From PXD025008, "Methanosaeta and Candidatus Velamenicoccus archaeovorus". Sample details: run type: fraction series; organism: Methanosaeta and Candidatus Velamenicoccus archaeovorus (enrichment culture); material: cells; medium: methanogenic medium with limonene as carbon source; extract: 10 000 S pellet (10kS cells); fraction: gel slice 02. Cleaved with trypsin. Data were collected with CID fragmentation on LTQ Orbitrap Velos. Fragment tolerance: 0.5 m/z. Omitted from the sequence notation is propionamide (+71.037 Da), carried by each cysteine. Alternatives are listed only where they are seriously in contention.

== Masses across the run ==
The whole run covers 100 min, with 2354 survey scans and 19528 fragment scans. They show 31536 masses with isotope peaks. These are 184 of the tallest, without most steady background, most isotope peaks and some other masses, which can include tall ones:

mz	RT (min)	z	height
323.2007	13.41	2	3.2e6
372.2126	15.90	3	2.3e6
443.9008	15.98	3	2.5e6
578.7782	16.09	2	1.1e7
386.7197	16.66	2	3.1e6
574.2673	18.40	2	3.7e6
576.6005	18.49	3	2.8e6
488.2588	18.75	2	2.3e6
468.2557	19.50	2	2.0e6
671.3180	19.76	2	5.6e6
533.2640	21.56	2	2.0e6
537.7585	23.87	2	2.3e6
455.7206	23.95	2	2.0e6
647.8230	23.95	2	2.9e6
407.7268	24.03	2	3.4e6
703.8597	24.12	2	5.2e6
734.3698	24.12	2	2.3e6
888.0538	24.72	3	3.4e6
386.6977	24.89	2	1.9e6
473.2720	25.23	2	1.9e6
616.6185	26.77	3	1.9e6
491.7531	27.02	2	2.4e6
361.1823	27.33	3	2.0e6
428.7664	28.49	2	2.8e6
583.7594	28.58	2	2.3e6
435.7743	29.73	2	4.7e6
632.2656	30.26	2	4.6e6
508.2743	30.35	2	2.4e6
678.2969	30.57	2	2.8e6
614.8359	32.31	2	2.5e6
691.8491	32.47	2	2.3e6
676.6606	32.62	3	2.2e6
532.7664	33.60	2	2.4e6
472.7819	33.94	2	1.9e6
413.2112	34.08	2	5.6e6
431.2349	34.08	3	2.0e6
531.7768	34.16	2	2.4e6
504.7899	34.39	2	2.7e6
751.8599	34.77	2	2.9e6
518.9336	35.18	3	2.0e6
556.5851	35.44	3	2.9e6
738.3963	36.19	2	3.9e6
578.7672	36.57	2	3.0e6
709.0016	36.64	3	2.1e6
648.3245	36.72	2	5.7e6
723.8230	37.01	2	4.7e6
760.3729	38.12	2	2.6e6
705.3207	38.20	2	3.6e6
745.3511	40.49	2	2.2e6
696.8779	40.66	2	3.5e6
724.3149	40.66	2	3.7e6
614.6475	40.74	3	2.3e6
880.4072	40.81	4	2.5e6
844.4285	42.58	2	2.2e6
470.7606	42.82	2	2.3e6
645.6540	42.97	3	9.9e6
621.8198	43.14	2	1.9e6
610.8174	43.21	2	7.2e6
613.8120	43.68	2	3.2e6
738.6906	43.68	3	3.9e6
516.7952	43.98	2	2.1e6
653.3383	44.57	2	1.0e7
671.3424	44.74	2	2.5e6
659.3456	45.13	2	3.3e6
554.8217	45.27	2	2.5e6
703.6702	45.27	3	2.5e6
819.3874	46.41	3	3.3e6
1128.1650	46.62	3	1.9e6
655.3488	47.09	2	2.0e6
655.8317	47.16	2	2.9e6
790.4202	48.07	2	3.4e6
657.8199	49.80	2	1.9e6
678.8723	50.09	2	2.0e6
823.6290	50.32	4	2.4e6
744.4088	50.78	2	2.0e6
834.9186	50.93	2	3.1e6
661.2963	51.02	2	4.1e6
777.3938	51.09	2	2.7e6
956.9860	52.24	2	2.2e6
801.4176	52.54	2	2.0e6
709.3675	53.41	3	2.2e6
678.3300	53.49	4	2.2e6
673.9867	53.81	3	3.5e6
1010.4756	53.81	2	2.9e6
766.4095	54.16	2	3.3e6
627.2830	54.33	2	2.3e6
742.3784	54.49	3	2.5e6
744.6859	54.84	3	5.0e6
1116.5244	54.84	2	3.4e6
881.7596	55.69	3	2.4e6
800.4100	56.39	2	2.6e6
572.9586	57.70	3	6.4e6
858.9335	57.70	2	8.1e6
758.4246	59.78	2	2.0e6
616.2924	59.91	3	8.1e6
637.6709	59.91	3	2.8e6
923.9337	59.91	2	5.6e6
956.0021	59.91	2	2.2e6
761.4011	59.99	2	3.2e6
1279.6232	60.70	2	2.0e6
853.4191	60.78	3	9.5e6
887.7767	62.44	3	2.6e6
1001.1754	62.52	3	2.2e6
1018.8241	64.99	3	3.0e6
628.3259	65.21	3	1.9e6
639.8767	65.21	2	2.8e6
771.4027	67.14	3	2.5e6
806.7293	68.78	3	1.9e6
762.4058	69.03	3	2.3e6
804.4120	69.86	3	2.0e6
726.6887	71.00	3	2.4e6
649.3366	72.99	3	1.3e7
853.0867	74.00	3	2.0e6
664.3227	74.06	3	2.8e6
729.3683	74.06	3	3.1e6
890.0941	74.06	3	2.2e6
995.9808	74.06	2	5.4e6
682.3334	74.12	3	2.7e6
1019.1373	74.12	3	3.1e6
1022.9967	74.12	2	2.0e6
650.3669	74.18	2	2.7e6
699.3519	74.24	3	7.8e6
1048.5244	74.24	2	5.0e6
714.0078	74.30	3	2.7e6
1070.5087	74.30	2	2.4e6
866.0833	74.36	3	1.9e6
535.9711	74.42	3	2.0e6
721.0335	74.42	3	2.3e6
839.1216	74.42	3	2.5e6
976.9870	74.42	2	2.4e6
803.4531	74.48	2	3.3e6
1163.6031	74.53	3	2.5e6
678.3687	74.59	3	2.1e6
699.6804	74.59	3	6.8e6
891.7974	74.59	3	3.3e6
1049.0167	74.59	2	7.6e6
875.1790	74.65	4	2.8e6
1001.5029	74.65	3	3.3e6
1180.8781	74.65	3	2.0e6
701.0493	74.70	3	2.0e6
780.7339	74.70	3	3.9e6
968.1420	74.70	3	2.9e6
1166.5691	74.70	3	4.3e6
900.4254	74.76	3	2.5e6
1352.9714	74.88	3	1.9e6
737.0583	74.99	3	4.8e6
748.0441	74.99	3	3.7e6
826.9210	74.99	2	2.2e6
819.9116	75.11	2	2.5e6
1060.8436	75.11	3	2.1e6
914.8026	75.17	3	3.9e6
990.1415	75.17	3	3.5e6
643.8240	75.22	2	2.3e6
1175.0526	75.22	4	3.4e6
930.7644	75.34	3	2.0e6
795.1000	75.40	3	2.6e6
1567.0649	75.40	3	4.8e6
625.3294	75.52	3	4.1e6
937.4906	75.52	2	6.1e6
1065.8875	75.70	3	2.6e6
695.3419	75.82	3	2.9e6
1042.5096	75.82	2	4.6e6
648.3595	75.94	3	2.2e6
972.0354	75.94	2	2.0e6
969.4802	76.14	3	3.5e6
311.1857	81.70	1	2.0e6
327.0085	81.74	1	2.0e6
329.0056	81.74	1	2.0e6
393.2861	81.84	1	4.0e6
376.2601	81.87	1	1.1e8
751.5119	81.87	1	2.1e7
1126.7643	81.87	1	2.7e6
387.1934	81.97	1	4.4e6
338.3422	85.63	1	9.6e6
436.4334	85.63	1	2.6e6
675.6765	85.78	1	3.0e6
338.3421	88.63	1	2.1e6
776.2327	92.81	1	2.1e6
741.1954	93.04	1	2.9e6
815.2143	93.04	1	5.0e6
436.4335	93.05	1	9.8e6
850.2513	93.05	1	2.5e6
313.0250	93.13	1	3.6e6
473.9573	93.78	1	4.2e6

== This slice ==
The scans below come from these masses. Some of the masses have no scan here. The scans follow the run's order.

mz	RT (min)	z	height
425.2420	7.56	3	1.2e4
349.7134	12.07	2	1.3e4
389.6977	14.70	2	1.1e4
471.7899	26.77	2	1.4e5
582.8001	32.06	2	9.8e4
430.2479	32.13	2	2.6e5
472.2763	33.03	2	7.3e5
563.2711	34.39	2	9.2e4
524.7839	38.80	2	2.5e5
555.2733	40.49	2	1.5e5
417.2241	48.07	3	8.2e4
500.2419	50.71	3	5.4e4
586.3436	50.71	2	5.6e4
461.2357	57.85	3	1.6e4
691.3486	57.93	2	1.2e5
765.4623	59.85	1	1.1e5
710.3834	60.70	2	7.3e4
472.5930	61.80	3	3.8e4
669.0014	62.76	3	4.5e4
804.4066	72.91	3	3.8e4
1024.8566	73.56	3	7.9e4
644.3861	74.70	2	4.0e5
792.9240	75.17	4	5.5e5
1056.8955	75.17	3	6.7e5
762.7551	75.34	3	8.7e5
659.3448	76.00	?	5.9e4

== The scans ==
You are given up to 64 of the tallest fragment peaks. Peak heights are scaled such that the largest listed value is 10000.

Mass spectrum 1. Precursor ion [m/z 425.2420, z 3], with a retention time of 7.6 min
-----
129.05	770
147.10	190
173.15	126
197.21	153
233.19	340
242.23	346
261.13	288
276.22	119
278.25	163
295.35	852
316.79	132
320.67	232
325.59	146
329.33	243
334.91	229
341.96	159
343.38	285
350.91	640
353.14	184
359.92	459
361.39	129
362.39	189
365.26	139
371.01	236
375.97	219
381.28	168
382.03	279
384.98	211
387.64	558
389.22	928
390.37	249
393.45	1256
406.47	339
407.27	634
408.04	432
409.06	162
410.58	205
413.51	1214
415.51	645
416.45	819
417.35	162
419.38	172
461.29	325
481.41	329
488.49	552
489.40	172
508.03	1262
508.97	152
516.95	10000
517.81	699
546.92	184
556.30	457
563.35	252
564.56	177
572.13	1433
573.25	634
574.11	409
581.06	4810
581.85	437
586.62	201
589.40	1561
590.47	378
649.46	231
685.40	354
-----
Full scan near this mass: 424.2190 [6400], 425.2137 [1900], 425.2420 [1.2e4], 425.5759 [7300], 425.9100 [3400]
Rank 1: IKANEETVNKK - very high
Assignments: b2 = 242.23, y5++ = 295.35, b6++ = 343.38, y6++ = 359.92, y3 = 389.22, y3 M+1 = 390.37, b7++ = 393.45, y8++ = 481.41, y4 = 488.49, y4 M+1 = 489.40, y9-H2O++ = 508.03, y9++ = 516.95, b5 = 556.30, y10-H2O++ = 572.13, y10++ = 581.06, y5 = 589.40, y5 M+1 = 590.47, b6 = 685.40

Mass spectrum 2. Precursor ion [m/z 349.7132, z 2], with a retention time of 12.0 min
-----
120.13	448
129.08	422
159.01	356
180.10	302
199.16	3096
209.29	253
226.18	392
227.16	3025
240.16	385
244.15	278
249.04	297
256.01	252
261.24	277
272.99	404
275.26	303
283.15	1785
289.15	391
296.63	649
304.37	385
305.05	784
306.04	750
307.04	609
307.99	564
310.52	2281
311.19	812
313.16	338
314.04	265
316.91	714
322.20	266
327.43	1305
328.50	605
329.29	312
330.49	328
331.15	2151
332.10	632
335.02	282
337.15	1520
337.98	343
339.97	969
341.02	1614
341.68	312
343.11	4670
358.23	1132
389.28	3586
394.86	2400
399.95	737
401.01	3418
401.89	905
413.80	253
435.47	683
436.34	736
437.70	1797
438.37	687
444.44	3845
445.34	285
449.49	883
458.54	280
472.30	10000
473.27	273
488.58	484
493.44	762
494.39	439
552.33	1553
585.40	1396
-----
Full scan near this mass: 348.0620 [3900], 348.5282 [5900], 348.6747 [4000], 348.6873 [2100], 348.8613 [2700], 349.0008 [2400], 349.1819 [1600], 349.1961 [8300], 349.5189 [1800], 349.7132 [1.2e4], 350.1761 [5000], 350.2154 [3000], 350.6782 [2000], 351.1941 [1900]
Rank 1: IINPGGK - high
Assignments: y1-H2O = 129.08, a2 = 199.16, b2 = 227.16, y3-NH3 = 244.15, y3 = 261.24, a3 = 313.16, p-H2O++ = 341.02, y4 = 358.23, b4 = 438.37, y5 = 472.30, y5 M+1 = 473.27, b6 = 552.33, y6 = 585.40

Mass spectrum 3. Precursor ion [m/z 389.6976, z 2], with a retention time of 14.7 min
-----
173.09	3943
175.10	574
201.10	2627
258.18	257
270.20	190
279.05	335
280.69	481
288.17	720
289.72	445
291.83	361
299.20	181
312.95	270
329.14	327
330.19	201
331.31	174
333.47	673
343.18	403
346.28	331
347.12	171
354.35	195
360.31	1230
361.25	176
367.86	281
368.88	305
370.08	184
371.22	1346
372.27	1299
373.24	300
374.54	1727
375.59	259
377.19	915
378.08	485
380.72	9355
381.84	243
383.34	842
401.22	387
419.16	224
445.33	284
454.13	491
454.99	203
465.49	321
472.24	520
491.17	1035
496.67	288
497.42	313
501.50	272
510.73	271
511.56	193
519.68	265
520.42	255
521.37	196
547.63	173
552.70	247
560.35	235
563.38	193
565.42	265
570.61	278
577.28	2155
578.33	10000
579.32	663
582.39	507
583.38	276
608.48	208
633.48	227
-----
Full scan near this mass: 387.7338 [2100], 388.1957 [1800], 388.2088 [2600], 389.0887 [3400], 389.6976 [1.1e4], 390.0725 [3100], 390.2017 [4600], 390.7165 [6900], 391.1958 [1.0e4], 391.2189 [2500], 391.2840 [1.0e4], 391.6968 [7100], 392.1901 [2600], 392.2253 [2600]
Rank 1: SLSMGQR - moderate
Assignments: a2 = 173.09, y1 = 175.10, b2 = 201.10, b3 = 288.17, y3-NH3 = 343.18, y3 = 360.31, y3 M+1 = 361.25, p-H2O++ = 380.72, b4-H2O = 401.22, b4 = 419.16, y4 = 491.17, y5-H2O = 560.35, y5 = 578.33, y5 M+1 = 579.32

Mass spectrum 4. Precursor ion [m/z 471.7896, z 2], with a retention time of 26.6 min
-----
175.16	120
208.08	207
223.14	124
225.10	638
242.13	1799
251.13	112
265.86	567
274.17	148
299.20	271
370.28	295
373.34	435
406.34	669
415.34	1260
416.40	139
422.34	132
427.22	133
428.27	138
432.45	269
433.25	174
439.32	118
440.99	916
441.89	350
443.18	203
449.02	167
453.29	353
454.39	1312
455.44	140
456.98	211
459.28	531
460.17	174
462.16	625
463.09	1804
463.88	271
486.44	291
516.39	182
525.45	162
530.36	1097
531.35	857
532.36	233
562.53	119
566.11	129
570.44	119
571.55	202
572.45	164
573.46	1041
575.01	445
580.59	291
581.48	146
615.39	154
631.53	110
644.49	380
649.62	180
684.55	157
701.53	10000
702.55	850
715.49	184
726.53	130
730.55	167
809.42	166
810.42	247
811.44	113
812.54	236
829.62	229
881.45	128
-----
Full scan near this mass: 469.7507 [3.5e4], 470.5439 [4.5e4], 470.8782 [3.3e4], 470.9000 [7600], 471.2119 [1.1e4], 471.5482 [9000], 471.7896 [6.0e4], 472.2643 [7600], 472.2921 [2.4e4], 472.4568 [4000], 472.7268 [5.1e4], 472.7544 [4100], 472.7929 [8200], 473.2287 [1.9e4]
Rank 1: IQGASIVVR - very high
Assignments: b2-NH3 = 225.10, b2 = 242.13, b3 = 299.20, b4 = 370.28, y3 = 373.34, y8++ = 415.34, p-H2O++ = 463.09, y4 = 486.44, y5 = 573.46, y6 = 644.49, y7 = 701.53, y7 M+1 = 702.55, y8-NH3 = 812.54, y8 = 829.62

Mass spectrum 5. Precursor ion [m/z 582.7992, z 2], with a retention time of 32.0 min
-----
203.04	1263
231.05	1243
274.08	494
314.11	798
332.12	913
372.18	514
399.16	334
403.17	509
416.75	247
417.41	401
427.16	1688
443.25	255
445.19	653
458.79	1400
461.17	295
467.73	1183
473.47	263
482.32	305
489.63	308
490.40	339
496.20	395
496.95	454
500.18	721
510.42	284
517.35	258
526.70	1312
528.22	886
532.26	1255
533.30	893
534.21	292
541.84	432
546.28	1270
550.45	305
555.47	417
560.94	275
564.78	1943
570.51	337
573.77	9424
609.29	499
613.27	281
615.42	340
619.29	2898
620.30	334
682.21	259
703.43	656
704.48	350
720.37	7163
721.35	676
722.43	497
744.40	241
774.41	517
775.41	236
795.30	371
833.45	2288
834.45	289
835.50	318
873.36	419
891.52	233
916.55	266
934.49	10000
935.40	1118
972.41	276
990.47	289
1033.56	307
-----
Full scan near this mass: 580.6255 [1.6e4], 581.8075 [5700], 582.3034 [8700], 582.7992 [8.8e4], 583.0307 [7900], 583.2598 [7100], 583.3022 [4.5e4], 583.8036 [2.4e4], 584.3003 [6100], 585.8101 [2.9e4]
Rank 1: MVTITSEEVR - very high
Assignments: a2 = 203.04, b2 = 231.05, y2 = 274.08, b3-H2O = 314.11, b3 = 332.12, y3 = 403.17, b4-H2O = 427.16, b4 = 445.19, y8-H2O++ = 458.79, y8++ = 467.73, b5-H2O = 528.22, y4 = 532.26, b5 = 546.28, p-H2O++ = 573.77, y5 = 619.29, y5 M+1 = 620.30, y6 = 720.37, y6 M+1 = 721.35, b7-H2O = 744.40, y7 = 833.45, y7 M+1 = 834.45, b8-H2O = 873.36, b8 = 891.52, y8-H2O = 916.55, y8 = 934.49, y8 M+1 = 935.40, b9-H2O = 972.41, b9 = 990.47, y9 = 1033.56

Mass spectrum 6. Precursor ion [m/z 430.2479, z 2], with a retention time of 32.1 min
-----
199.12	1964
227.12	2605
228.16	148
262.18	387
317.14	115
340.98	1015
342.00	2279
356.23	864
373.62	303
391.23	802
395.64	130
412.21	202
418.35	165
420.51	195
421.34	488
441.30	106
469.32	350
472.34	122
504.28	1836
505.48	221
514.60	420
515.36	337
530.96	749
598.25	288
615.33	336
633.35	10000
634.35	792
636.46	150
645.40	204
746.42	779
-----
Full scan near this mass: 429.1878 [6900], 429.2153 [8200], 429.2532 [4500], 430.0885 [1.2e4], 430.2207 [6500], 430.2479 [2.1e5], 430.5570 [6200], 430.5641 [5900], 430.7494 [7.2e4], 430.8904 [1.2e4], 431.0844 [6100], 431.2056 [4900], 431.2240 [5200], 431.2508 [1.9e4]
Rank 1: ILELESR - very high
Assignments: a2 = 199.12, b2 = 227.12, y2 = 262.18, b3 = 356.23, y3 = 391.23, p-H2O++ = 421.34, b4 = 469.32, y4 = 504.28, y4 M+1 = 505.48, b5 = 598.25, y5-H2O = 615.33, y5 = 633.35, y5 M+1 = 634.35, y6 = 746.42

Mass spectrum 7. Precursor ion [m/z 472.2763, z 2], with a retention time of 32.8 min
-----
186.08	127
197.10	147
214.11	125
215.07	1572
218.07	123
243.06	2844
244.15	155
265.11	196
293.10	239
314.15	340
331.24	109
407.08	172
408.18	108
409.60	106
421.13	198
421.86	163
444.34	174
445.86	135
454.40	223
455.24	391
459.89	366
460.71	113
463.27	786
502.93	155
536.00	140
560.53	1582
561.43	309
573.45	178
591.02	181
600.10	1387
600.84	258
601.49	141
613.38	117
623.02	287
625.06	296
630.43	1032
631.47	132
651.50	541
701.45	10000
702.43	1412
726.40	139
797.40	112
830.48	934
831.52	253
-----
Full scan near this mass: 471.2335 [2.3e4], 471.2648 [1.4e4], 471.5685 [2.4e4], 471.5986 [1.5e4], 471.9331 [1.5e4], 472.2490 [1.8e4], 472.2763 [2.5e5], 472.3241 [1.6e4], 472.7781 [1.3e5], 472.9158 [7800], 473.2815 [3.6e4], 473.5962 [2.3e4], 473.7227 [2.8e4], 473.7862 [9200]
Rank 1: IEAGELIAK - very high
Assignments: a2 = 215.07, b2 = 243.06, b3 = 314.15, p-H2O++ = 463.27, y6 = 630.43, y6 M+1 = 631.47, y7 = 701.45, y7 M+1 = 702.43, y8 = 830.48, y8 M+1 = 831.52

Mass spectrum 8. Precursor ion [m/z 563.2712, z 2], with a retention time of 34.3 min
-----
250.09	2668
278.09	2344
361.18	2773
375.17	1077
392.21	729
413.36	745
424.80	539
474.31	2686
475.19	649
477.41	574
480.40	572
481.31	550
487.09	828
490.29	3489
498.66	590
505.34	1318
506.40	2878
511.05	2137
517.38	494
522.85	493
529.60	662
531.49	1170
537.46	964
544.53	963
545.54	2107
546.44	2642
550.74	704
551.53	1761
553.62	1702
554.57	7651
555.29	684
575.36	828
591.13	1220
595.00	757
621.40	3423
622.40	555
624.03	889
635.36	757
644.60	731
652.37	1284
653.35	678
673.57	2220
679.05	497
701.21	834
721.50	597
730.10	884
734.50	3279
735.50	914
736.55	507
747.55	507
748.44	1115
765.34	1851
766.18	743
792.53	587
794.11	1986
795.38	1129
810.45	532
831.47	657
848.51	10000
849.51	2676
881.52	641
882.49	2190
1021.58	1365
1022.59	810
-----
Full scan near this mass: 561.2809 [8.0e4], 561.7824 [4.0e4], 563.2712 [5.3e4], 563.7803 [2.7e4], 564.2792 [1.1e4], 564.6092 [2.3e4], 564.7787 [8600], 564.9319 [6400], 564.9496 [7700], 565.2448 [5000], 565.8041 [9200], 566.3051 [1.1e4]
Rank 1: NYNLM[+15.9949]IGER - very high
Assignments: a2 = 250.09, b2 = 278.09, y3 = 361.18, b3-NH3 = 375.17, b3 = 392.21, y7++ = 424.80, y4 = 474.31, y4 M+1 = 475.19, a4 = 477.41, b4 = 505.34, y8++ = 506.40, p-H2O++ = 554.57, y5 = 621.40, y5 M+1 = 622.40, b5-NH3 = 635.36, b5 = 652.37, b5 M+1 = 653.35, y6 = 734.50, y6 M+1 = 735.50, b6-H2O = 747.55, b6-NH3 = 748.44, b6 = 765.34, b6 M+1 = 766.18, y7-NH3 = 831.47, y7 = 848.51, y7 M+1 = 849.51

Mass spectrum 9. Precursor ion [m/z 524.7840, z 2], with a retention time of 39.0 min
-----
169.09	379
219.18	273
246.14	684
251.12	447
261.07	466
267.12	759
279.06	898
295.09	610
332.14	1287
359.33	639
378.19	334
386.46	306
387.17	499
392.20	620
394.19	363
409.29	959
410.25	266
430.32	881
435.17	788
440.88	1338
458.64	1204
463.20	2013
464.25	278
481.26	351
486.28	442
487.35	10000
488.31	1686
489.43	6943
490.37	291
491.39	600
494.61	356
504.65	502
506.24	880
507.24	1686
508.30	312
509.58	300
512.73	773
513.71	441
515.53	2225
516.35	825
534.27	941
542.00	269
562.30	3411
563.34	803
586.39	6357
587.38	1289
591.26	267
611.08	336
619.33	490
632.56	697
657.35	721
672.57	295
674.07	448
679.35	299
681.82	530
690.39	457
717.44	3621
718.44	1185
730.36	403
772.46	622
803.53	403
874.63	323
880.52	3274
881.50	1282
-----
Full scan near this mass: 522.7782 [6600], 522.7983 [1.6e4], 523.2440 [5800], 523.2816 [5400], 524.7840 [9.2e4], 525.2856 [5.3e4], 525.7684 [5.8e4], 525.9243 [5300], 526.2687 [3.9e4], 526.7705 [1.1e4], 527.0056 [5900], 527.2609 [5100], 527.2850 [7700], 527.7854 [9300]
Rank 1: APYMVGALAR - very high
Assignments: b2 = 169.09, y2 = 246.14, b3 = 332.14, y4 = 430.32, a4 = 435.17, y8++ = 440.88, b4 = 463.20, b4 M+1 = 464.25, y5 = 487.35, y5 M+1 = 488.31, y9++ = 489.43, a5 = 534.27, b5 = 562.30, b5 M+1 = 563.34, y6 = 586.39, y6 M+1 = 587.38, b6 = 619.33, b7 = 690.39, y7 = 717.44, y7 M+1 = 718.44, b8 = 803.53, y8 = 880.52, y8 M+1 = 881.50

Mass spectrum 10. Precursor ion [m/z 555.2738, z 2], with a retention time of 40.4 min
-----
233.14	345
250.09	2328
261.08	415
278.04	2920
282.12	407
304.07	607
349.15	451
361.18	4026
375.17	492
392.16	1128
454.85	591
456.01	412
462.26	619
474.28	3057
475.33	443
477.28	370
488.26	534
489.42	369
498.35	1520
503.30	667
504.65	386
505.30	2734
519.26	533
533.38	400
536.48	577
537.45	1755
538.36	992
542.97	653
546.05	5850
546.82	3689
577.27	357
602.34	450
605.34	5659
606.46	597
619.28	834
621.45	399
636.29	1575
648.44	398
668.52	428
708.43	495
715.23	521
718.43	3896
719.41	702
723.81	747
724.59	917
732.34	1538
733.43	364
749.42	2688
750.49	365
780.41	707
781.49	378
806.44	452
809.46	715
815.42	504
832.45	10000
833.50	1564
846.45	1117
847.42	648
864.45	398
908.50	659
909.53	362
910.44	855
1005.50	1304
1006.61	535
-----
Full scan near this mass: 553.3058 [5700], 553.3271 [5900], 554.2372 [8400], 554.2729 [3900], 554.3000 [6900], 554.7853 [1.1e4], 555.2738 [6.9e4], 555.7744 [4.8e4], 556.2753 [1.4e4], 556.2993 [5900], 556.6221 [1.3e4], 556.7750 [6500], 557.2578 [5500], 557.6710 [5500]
Against scan 8, the neutral mass is about 15.99 Da lighter. Recurring here: scan 8's b2, b3, b4, y3 and y4. Shifted by that mass: scan 8's b5 to 636.29, b6 to 749.42, y5 to 605.34, y6 to 718.43, y7 to 832.45.
Rank 1: NYNLMIGER - very high
Assignments: a2 = 250.09, b2-NH3 = 261.08, b2 = 278.04, y2 = 304.07, y3 = 361.18, b3-NH3 = 375.17, b3 = 392.16, y4 = 474.28, y4 M+1 = 475.33, a4 = 477.28, b4-NH3 = 488.26, y8++ = 498.35, b4 = 505.30, p-H2O++ = 546.05, y5 = 605.34, y5 M+1 = 606.46, b5-NH3 = 619.28, b5 = 636.29, y6 = 718.43, y6 M+1 = 719.41, b6-NH3 = 732.34, b6-NH3 M+1 = 733.43, b6 = 749.42, b6 M+1 = 750.49, b7 = 806.44, y7-NH3 = 815.42, y7 = 832.45, y7 M+1 = 833.50

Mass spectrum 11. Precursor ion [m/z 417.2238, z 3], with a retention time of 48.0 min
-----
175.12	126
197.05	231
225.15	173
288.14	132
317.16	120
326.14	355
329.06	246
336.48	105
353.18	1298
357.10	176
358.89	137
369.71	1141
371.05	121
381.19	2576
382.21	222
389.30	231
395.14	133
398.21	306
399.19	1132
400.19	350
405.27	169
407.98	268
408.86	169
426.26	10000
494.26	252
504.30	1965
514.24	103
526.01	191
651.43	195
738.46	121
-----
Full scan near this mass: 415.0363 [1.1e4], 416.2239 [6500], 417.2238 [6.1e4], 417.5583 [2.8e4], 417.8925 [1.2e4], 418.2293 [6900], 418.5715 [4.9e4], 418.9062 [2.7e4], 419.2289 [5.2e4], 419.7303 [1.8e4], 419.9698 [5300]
Rank 1: EIGVISHYFGK - very high
Assignments: y5++ = 326.14, y6++ = 369.71, b4-H2O = 381.19, b4-H2O M+1 = 382.21, b4 = 399.19, b4 M+1 = 400.19, y7++ = 426.26, b5-H2O = 494.26, y9++ = 504.30

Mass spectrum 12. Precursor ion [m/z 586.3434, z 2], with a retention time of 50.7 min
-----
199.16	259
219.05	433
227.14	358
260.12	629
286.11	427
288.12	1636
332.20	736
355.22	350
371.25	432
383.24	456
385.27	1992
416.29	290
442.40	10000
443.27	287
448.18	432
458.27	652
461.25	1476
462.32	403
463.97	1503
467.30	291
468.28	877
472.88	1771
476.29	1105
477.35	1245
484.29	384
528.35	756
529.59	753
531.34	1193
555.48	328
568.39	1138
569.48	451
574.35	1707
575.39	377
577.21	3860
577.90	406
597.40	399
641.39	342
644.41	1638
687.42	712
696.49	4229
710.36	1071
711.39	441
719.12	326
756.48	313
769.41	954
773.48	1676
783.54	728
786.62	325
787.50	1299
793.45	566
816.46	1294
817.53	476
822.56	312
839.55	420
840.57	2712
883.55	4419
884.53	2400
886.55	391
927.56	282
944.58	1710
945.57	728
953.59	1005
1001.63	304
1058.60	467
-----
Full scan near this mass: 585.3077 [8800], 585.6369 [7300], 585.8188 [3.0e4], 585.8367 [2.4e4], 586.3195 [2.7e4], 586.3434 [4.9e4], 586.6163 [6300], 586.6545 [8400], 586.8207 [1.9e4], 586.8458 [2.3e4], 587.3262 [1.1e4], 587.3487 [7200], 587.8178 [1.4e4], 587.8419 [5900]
Rank 1: AFLGSPTIPLR - very high
Assignments: b2 = 219.05, y2 = 288.12, b3 = 332.20, b4-H2O = 371.25, y3 = 385.27, b5-H2O = 458.27, y9-H2O++ = 468.28, b5 = 476.29, y9++ = 477.35, p-H2O++ = 577.21, y6 = 696.49, b8-H2O = 769.41, y7 = 783.54, b8 = 787.50, y8-H2O = 822.56, y8 = 840.57, b9 = 884.53, y9 = 953.59

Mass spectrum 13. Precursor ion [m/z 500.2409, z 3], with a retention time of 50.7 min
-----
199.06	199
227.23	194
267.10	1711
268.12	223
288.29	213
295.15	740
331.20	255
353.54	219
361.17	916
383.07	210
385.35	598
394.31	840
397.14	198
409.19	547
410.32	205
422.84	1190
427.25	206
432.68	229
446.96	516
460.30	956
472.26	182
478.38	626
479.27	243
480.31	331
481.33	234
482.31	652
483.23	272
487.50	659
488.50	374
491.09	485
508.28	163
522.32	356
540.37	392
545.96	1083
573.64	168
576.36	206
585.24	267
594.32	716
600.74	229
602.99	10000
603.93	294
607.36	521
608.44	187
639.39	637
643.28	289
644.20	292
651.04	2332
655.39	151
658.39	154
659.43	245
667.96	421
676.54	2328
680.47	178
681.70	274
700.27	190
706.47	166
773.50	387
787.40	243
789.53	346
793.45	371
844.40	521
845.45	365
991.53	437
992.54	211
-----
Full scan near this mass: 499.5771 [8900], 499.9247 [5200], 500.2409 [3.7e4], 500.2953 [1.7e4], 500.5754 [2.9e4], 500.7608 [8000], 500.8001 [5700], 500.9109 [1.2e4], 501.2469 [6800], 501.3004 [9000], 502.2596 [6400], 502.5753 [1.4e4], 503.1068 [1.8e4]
Rank 1: FFNVFGPNEYHK - very high
Assignments: y2-NH3 or a2 = 267.10, b2 = 295.15, y6++ = 394.31, b3 = 409.19, b3 M+1 = 410.32, y7++ = 422.84, a4 = 480.31, b4 = 508.28, y9++ = 545.96, y4 = 576.36, y10++ = 602.99, y11++ = 676.54, y6 = 787.40, y7 = 844.40, y7 M+1 = 845.45, y8 = 991.53, y8 M+1 = 992.54

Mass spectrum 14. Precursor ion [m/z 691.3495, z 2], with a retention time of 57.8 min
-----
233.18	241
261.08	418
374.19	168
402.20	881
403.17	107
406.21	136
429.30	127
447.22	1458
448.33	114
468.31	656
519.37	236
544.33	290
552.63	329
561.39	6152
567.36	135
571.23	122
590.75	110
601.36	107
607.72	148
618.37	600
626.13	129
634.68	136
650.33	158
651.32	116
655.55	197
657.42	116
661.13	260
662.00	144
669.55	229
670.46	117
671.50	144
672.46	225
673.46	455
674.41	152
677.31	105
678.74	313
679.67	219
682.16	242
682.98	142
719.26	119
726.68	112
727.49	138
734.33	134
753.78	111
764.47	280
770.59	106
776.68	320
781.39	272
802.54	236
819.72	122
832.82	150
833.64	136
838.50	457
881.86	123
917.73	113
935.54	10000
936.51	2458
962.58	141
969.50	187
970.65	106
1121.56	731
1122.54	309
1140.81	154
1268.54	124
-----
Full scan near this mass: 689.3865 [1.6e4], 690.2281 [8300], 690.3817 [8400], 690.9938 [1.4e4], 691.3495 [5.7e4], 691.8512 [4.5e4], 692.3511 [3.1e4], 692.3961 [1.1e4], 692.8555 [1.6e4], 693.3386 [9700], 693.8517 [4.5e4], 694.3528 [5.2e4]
Rank 1: FLWPGYSENLR - very high
Assignments: a2 = 233.18, b2 = 261.08, y3 = 402.20, y3 M+1 = 403.17, b3 = 447.22, b3 M+1 = 448.33, y8++ = 468.31, b4 = 544.33, y9++ = 561.39, y5 = 618.37, y6 = 781.39, y7 = 838.50, y8 = 935.54, y8 M+1 = 936.51, y9 = 1121.56, y9 M+1 = 1122.54

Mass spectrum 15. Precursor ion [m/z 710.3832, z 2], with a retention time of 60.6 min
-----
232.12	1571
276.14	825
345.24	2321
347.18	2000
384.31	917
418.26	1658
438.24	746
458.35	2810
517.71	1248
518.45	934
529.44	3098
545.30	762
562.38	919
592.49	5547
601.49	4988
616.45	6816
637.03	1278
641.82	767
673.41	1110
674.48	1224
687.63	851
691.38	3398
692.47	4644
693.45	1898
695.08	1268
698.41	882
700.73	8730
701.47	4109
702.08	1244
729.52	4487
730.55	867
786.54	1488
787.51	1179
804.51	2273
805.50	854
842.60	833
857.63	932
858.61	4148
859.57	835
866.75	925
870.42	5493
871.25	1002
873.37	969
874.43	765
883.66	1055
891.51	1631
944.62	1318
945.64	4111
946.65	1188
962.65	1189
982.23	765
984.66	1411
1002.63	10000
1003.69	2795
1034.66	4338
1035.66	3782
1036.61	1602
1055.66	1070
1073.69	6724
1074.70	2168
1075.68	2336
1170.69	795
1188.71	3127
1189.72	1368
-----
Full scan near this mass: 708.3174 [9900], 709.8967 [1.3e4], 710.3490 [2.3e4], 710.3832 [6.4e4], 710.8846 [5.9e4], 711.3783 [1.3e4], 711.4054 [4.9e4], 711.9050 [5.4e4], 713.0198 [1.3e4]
Rank 1: FAQAGSELSALLGR - very high
Assignments: y2 = 232.12, y3 = 345.24, b3 = 347.18, b4 = 418.26, y4 = 458.35, y5 = 529.44, b6-NH3 = 545.30, b6 = 562.38, y12++ = 601.49, y6 = 616.45, y13++ = 637.03, b7-H2O = 673.41, b7 = 691.38, p-H2O++ = 701.47, y7 = 729.52, y7 M+1 = 730.55, b8-H2O = 786.54, b8 = 804.51, b8 M+1 = 805.50, y8 = 858.61, y8 M+1 = 859.57, b9 = 891.51, b10-H2O = 944.62, y9 = 945.64, y9 M+1 = 946.65, b10 = 962.65, y10-H2O = 984.66, y10 = 1002.63, y10 M+1 = 1003.69, y11-H2O = 1055.66, y11 = 1073.69, y11 M+1 = 1074.70, b11 = 1075.68, b12-H2O = 1170.69, b12 = 1188.71, b12 M+1 = 1189.72

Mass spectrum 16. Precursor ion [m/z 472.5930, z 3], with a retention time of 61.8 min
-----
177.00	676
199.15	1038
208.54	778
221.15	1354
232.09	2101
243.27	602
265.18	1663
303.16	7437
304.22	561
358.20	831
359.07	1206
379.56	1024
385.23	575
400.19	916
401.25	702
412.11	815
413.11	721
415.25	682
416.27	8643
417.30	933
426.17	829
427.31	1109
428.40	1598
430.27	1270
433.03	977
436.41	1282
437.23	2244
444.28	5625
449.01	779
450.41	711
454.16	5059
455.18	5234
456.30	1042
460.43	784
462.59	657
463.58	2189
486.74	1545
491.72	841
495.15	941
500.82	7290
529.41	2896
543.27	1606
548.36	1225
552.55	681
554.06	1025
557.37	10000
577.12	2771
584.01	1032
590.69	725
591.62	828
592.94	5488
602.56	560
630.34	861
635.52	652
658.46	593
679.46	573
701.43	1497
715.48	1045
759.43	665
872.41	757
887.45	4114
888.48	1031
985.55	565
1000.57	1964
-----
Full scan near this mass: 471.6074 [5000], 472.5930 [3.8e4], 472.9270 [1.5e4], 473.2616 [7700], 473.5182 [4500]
Rank 1: KLSDWAGEILAGR - very high
Assignments: y2 = 232.09, y5++ = 265.18, y3 = 303.16, y7++ = 358.20, y4 = 416.27, y4 M+1 = 417.30, b4-H2O = 426.17, b4-NH3 = 427.31, b4 or b8++ = 444.28, y9++ = 486.74, b9++ = 500.82, y5 = 529.41, b10-H2O++ = 548.36, b10++ = 557.37, b11-H2O++ = 584.01, b11++ = 592.94, b5 = 630.34, y12-H2O++ = 635.52, y6 = 658.46, b6 = 701.43, y7 = 715.48, b8 = 887.45, b8 M+1 = 888.48, b9 = 1000.57

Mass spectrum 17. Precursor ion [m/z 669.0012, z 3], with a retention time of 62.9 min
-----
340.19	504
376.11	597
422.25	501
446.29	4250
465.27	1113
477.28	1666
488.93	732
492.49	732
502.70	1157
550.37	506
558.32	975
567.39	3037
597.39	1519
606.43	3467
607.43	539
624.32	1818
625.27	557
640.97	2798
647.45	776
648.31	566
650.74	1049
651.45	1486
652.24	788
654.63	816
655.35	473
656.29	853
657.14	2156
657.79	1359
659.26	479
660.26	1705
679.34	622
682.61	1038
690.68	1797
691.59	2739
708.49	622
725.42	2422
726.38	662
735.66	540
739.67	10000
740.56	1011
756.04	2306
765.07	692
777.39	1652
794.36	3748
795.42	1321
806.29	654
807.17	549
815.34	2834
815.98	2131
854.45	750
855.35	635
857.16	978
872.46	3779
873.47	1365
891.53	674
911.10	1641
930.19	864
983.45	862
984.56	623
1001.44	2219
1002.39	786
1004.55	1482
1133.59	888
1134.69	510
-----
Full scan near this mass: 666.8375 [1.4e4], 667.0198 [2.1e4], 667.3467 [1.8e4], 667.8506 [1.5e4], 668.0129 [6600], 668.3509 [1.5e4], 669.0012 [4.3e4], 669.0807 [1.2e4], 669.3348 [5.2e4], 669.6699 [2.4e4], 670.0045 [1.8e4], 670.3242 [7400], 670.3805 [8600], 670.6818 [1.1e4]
Rank 1: HVLTVEDPIEFTFTDNK - very high
Assignments: b6++ = 340.19, y3 = 376.11, b8++ = 446.29, y4 = 477.28, b9++ = 502.70, b5 = 550.37, b10++ = 567.39, y10-H2O++ = 597.39, y10++ = 606.43, y5 = 624.32, y5 M+1 = 625.27, b11++ = 640.97, a6 = 651.45, b6 = 679.34, b12-H2O++ = 682.61, b12++ = 691.59, y6 = 725.42, y6 M+1 = 726.38, b13-H2O++ = 756.04, b13++ = 765.07, b7 = 794.36, b7 M+1 = 795.42, b14++ = 815.34, y7-H2O = 854.45, y7 = 872.46, y7 M+1 = 873.47, b8 = 891.53, b16++ = 930.19, y8-H2O = 983.45, y8-H2O M+1 = 984.56, y8 = 1001.44, y8 M+1 = 1002.39, b9 = 1004.55, b10 = 1133.59, b10 M+1 = 1134.69

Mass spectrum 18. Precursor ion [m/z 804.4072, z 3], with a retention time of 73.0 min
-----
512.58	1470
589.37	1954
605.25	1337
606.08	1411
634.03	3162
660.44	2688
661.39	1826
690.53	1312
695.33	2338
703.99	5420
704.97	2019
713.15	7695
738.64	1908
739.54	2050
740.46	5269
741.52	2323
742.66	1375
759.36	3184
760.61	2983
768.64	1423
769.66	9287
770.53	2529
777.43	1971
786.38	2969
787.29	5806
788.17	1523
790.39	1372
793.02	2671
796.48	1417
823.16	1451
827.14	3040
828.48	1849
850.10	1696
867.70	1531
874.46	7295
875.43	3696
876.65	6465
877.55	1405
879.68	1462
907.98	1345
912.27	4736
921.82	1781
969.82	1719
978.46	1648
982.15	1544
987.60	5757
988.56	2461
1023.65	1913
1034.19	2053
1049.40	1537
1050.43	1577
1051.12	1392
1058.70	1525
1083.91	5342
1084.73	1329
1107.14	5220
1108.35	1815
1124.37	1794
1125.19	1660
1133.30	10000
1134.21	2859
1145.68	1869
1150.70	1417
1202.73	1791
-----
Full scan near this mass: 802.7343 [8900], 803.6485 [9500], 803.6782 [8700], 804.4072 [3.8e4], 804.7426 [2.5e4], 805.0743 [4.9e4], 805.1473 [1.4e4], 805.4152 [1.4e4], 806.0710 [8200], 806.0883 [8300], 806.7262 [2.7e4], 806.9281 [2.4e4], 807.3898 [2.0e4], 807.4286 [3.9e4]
Rank 1: RQPAFLYM[+15.9949]WGSALDVADEVVK - very high
Assignments: b8++ = 512.58, y5 = 589.37, b10++ = 634.03, y6 = 660.44, b6-H2O or y13++ = 695.33, b12-H2O++ = 703.99, b12++ = 713.15, y7 = 759.36, y14++ = 768.64, b13++ = 769.66, b14++ = 827.14, y15++ = 850.10, y8 = 874.46, y8 M+1 = 875.43, b15++ or b7 = 876.65, b16++ = 912.27, b17++ = 969.82, y9 = 987.60, y9 M+1 = 988.56, b8 = 1023.65, b18++ = 1034.19, y10 = 1058.70, b19++ = 1083.91, b20++ = 1133.30, y11 = 1145.68, y12 = 1202.73

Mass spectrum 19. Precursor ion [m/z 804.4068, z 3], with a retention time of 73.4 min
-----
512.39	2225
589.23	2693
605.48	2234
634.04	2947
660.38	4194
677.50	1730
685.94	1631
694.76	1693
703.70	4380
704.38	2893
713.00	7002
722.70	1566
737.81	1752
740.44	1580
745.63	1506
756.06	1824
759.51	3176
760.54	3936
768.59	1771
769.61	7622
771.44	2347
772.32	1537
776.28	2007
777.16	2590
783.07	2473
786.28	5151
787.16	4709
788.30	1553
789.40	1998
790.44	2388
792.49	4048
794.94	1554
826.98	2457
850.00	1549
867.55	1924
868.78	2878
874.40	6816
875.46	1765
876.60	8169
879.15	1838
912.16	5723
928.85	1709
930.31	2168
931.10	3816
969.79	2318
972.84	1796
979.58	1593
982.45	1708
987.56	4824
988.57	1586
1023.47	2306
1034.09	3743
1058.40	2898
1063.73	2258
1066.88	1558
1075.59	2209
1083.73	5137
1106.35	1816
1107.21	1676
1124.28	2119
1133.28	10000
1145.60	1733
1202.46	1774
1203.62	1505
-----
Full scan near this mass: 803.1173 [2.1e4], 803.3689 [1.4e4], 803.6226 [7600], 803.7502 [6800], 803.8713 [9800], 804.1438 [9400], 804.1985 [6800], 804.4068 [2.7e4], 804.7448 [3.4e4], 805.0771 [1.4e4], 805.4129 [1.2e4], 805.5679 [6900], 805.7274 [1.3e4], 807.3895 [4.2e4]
The same precursor as scan 18 and at about the same time. Shared peaks include that scan's y7, y8, y9, y10, y11, y12, y14++ and y15++.
Rank 1: RQPAFLYM[+15.9949]WGSALDVADEVVK - very high
Assignments: b8++ = 512.39, y5 = 589.23, b9++ = 605.48, b10++ = 634.04, y6 = 660.38, b11++ = 677.50, y13++ = 694.76, b12++ = 713.00, y7 = 759.51, y14++ = 768.59, b13++ = 769.61, b14++ = 826.98, y15++ = 850.00, y8 = 874.40, y8 M+1 = 875.46, b15++ or b7 = 876.60, b16++ = 912.16, b17++ = 969.79, y9 = 987.56, y9 M+1 = 988.57, b8 = 1023.47, b18++ = 1034.09, y10 = 1058.40, b19++ = 1083.73, b20++ = 1133.28, y11 = 1145.60, y12 = 1202.46, y12 M+1 = 1203.62

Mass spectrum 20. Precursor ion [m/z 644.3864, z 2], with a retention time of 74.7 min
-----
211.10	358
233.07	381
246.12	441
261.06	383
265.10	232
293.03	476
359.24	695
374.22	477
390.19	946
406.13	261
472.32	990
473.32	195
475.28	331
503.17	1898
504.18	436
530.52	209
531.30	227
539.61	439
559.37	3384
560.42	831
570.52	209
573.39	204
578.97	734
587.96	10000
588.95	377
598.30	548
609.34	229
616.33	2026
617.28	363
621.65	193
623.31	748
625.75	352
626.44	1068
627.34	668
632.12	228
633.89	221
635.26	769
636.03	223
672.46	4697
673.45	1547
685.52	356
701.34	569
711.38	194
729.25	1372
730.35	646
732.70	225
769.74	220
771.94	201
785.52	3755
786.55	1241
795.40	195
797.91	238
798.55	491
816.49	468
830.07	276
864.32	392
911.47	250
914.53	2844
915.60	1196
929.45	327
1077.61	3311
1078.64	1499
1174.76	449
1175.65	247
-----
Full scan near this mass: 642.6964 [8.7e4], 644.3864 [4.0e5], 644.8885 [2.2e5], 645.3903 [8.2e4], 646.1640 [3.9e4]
Rank 1: LPYEILSLLAR - very high
Assignments: b2 = 211.10, y2 = 246.12, y3 = 359.24, b3 = 374.22, y4 = 472.32, y4 M+1 = 473.32, a4 = 475.28, b4 = 503.17, b4 M+1 = 504.18, y5 = 559.37, y5 M+1 = 560.42, y10++ = 587.96, b5-H2O = 598.30, b5 = 616.33, b5 M+1 = 617.28, y6 = 672.46, y6 M+1 = 673.45, b6-H2O = 711.38, b6 = 729.25, b6 M+1 = 730.35, y7 = 785.52, y7 M+1 = 786.55, b7-H2O = 798.55, b7 = 816.49, b8-H2O = 911.47, y8 = 914.53, y8 M+1 = 915.60, b8 = 929.45, y9 = 1077.61, y9 M+1 = 1078.64, y10 = 1174.76, y10 M+1 = 1175.65

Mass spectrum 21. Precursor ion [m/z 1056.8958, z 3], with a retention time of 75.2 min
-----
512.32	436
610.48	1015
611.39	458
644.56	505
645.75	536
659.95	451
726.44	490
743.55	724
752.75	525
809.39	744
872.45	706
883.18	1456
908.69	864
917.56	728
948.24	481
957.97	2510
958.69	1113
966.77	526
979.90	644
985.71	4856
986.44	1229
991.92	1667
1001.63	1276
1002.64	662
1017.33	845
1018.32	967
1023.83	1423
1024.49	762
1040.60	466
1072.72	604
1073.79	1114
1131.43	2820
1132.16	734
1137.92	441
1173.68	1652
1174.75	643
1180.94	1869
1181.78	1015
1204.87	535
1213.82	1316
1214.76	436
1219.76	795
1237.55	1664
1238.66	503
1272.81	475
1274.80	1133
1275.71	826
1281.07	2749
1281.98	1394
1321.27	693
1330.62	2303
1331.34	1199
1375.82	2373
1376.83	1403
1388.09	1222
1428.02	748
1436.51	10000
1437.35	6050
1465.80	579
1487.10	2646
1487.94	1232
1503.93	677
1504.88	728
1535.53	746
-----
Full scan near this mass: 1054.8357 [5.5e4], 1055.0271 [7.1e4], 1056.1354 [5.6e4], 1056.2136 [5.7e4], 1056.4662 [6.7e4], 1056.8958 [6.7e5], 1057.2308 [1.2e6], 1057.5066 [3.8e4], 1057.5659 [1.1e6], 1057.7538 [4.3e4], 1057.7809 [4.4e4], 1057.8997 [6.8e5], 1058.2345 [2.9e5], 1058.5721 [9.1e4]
Rank 1: VPTPDVSLVDLTVEAEKTTTAEEVIAALEK - very high
Assignments: y6 = 644.56, y7-NH3 = 726.44, y7 = 743.55, b8 = 809.39, y8 = 872.45, b9 or y17-NH3++ = 908.69, b18++ = 948.24, y18++ = 966.77, y28-H2O+++ = 985.71, y28+++ = 991.92, y9 = 1001.63, y9 M+1 = 1002.64, y19++ = 1017.33, y10 = 1072.72, y20++ = 1073.79, y21++ = 1131.43, y11 = 1173.68, y11 M+1 = 1174.75, y22++ = 1180.94, b23-H2O++ = 1204.87, b23++ = 1213.82, b12-H2O = 1219.76, y12 = 1274.80, y12 M+1 = 1275.71, y24++ = 1281.07, y25-H2O++ = 1321.27, y25++ = 1330.62, y13 = 1375.82, y13 M+1 = 1376.83, y26++ = 1388.09, y27++ = 1436.51, b14 = 1465.80, y28++ = 1487.10, y14 = 1503.93, y14 M+1 = 1504.88, y29++ = 1535.53

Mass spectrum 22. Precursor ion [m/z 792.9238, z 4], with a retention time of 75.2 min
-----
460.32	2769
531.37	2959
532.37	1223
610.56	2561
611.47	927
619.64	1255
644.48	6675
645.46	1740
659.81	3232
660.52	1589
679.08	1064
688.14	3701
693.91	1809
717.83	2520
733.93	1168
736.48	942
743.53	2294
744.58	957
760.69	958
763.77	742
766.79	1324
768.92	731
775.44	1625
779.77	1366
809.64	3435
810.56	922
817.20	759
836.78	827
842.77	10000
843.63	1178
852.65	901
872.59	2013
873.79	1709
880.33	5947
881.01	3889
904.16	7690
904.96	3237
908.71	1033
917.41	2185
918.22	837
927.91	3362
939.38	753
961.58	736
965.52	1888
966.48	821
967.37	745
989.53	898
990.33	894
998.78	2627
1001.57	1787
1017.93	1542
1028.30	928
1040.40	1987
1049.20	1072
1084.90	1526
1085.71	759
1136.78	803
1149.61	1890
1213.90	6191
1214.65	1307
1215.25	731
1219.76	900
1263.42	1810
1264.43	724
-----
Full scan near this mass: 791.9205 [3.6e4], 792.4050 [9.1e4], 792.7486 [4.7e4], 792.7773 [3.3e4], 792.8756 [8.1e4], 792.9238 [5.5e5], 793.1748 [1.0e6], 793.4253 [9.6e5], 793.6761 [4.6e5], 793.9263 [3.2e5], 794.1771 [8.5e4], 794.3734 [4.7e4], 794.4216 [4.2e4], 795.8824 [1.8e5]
Same neutral mass as scan 21, at another charge and at about the same time. Recurring here: scan 21's b8, b23++, y6, y7, y8 and y9.
Rank 1: VPTPDVSLVDLTVEAEKTTTAEEVIAALEK - very high
Assignments: y4 = 460.32, y5 = 531.37, y5 M+1 = 532.37, y6 = 644.48, y6 M+1 = 645.46, y7 = 743.53, y7 M+1 = 744.58, b15++ = 768.92, b8 = 809.64, b8 M+1 = 810.56, y15++ = 817.20, y16++ = 852.65, y8 = 872.59, b19-H2O++ = 989.53, b19++ = 998.78, y9 = 1001.57, b20++ = 1049.20, b21++ = 1084.90, b11 = 1136.78, b23++ = 1213.90, b12-H2O = 1219.76, b24++ = 1263.42

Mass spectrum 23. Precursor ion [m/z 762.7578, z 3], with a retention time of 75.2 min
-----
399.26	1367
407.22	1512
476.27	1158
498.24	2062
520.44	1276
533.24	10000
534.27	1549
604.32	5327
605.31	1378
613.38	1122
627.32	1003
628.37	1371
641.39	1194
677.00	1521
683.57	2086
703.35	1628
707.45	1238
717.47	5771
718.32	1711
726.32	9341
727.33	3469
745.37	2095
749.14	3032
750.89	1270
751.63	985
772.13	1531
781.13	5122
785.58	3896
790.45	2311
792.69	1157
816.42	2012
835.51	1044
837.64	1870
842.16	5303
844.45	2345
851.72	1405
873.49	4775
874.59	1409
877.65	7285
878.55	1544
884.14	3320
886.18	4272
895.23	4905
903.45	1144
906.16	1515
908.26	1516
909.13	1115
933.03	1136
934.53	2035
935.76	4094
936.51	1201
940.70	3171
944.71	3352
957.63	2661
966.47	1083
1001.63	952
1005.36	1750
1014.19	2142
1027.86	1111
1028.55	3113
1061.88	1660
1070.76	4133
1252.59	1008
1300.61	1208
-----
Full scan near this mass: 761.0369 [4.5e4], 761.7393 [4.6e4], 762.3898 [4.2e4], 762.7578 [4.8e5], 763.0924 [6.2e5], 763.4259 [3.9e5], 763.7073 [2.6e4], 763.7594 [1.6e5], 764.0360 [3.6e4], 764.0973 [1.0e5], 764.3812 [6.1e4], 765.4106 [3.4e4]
Rank 1: VDALVDLPIYSGGLGVLAGDTIK - very high
Assignments: b4 = 399.26, y4 = 476.27, b5 = 498.24, y5 = 533.24, y5 M+1 = 534.27, y6 = 604.32, y6 M+1 = 605.31, b6 or b12-H2O++ = 613.38, b14++ = 707.45, y7 = 717.47, y7 M+1 = 718.32, b7 = 726.32, b7 M+1 = 727.33, y16++ = 781.13, b16++ = 785.58, y8 = 816.42, y17++ = 837.64, b17++ = 842.16, y9 = 873.49, y9 M+1 = 874.59, b18++ = 877.65, y18++ = 895.23, b19++ = 906.16, b9 = 936.51, y19++ = 944.71, b21++ = 1014.19, b22++ = 1070.76, b13 = 1300.61

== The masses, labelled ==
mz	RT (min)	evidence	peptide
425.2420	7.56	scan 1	IKANEETVNKK
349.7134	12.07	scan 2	IINPGGK
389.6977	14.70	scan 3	SLSMGQR (uncertain)
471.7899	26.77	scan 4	IQGASIVVR
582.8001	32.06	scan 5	MVTITSEEVR
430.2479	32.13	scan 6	ILELESR
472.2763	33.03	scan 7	IEAGELIAK
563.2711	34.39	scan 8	NYNLM[+15.9949]IGER
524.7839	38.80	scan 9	APYMVGALAR
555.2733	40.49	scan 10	NYNLMIGER
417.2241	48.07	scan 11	EIGVISHYFGK
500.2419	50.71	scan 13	FFNVFGPNEYHK
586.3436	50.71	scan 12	AFLGSPTIPLR
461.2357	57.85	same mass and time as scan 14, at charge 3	FLWPGYSENLR
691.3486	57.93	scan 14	FLWPGYSENLR
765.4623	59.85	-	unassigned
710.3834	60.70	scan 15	FAQAGSELSALLGR
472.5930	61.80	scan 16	KLSDWAGEILAGR
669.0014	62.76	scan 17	HVLTVEDPIEFTFTDNK
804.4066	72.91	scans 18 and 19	RQPAFLYM[+15.9949]WGSALDVADEVVK
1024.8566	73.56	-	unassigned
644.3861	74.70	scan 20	LPYEILSLLAR
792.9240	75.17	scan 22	VPTPDVSLVDLTVEAEKTTTAEEVIAALEK
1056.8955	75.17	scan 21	VPTPDVSLVDLTVEAEKTTTAEEVIAALEK
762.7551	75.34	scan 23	VDALVDLPIYSGGLGVLAGDTIK
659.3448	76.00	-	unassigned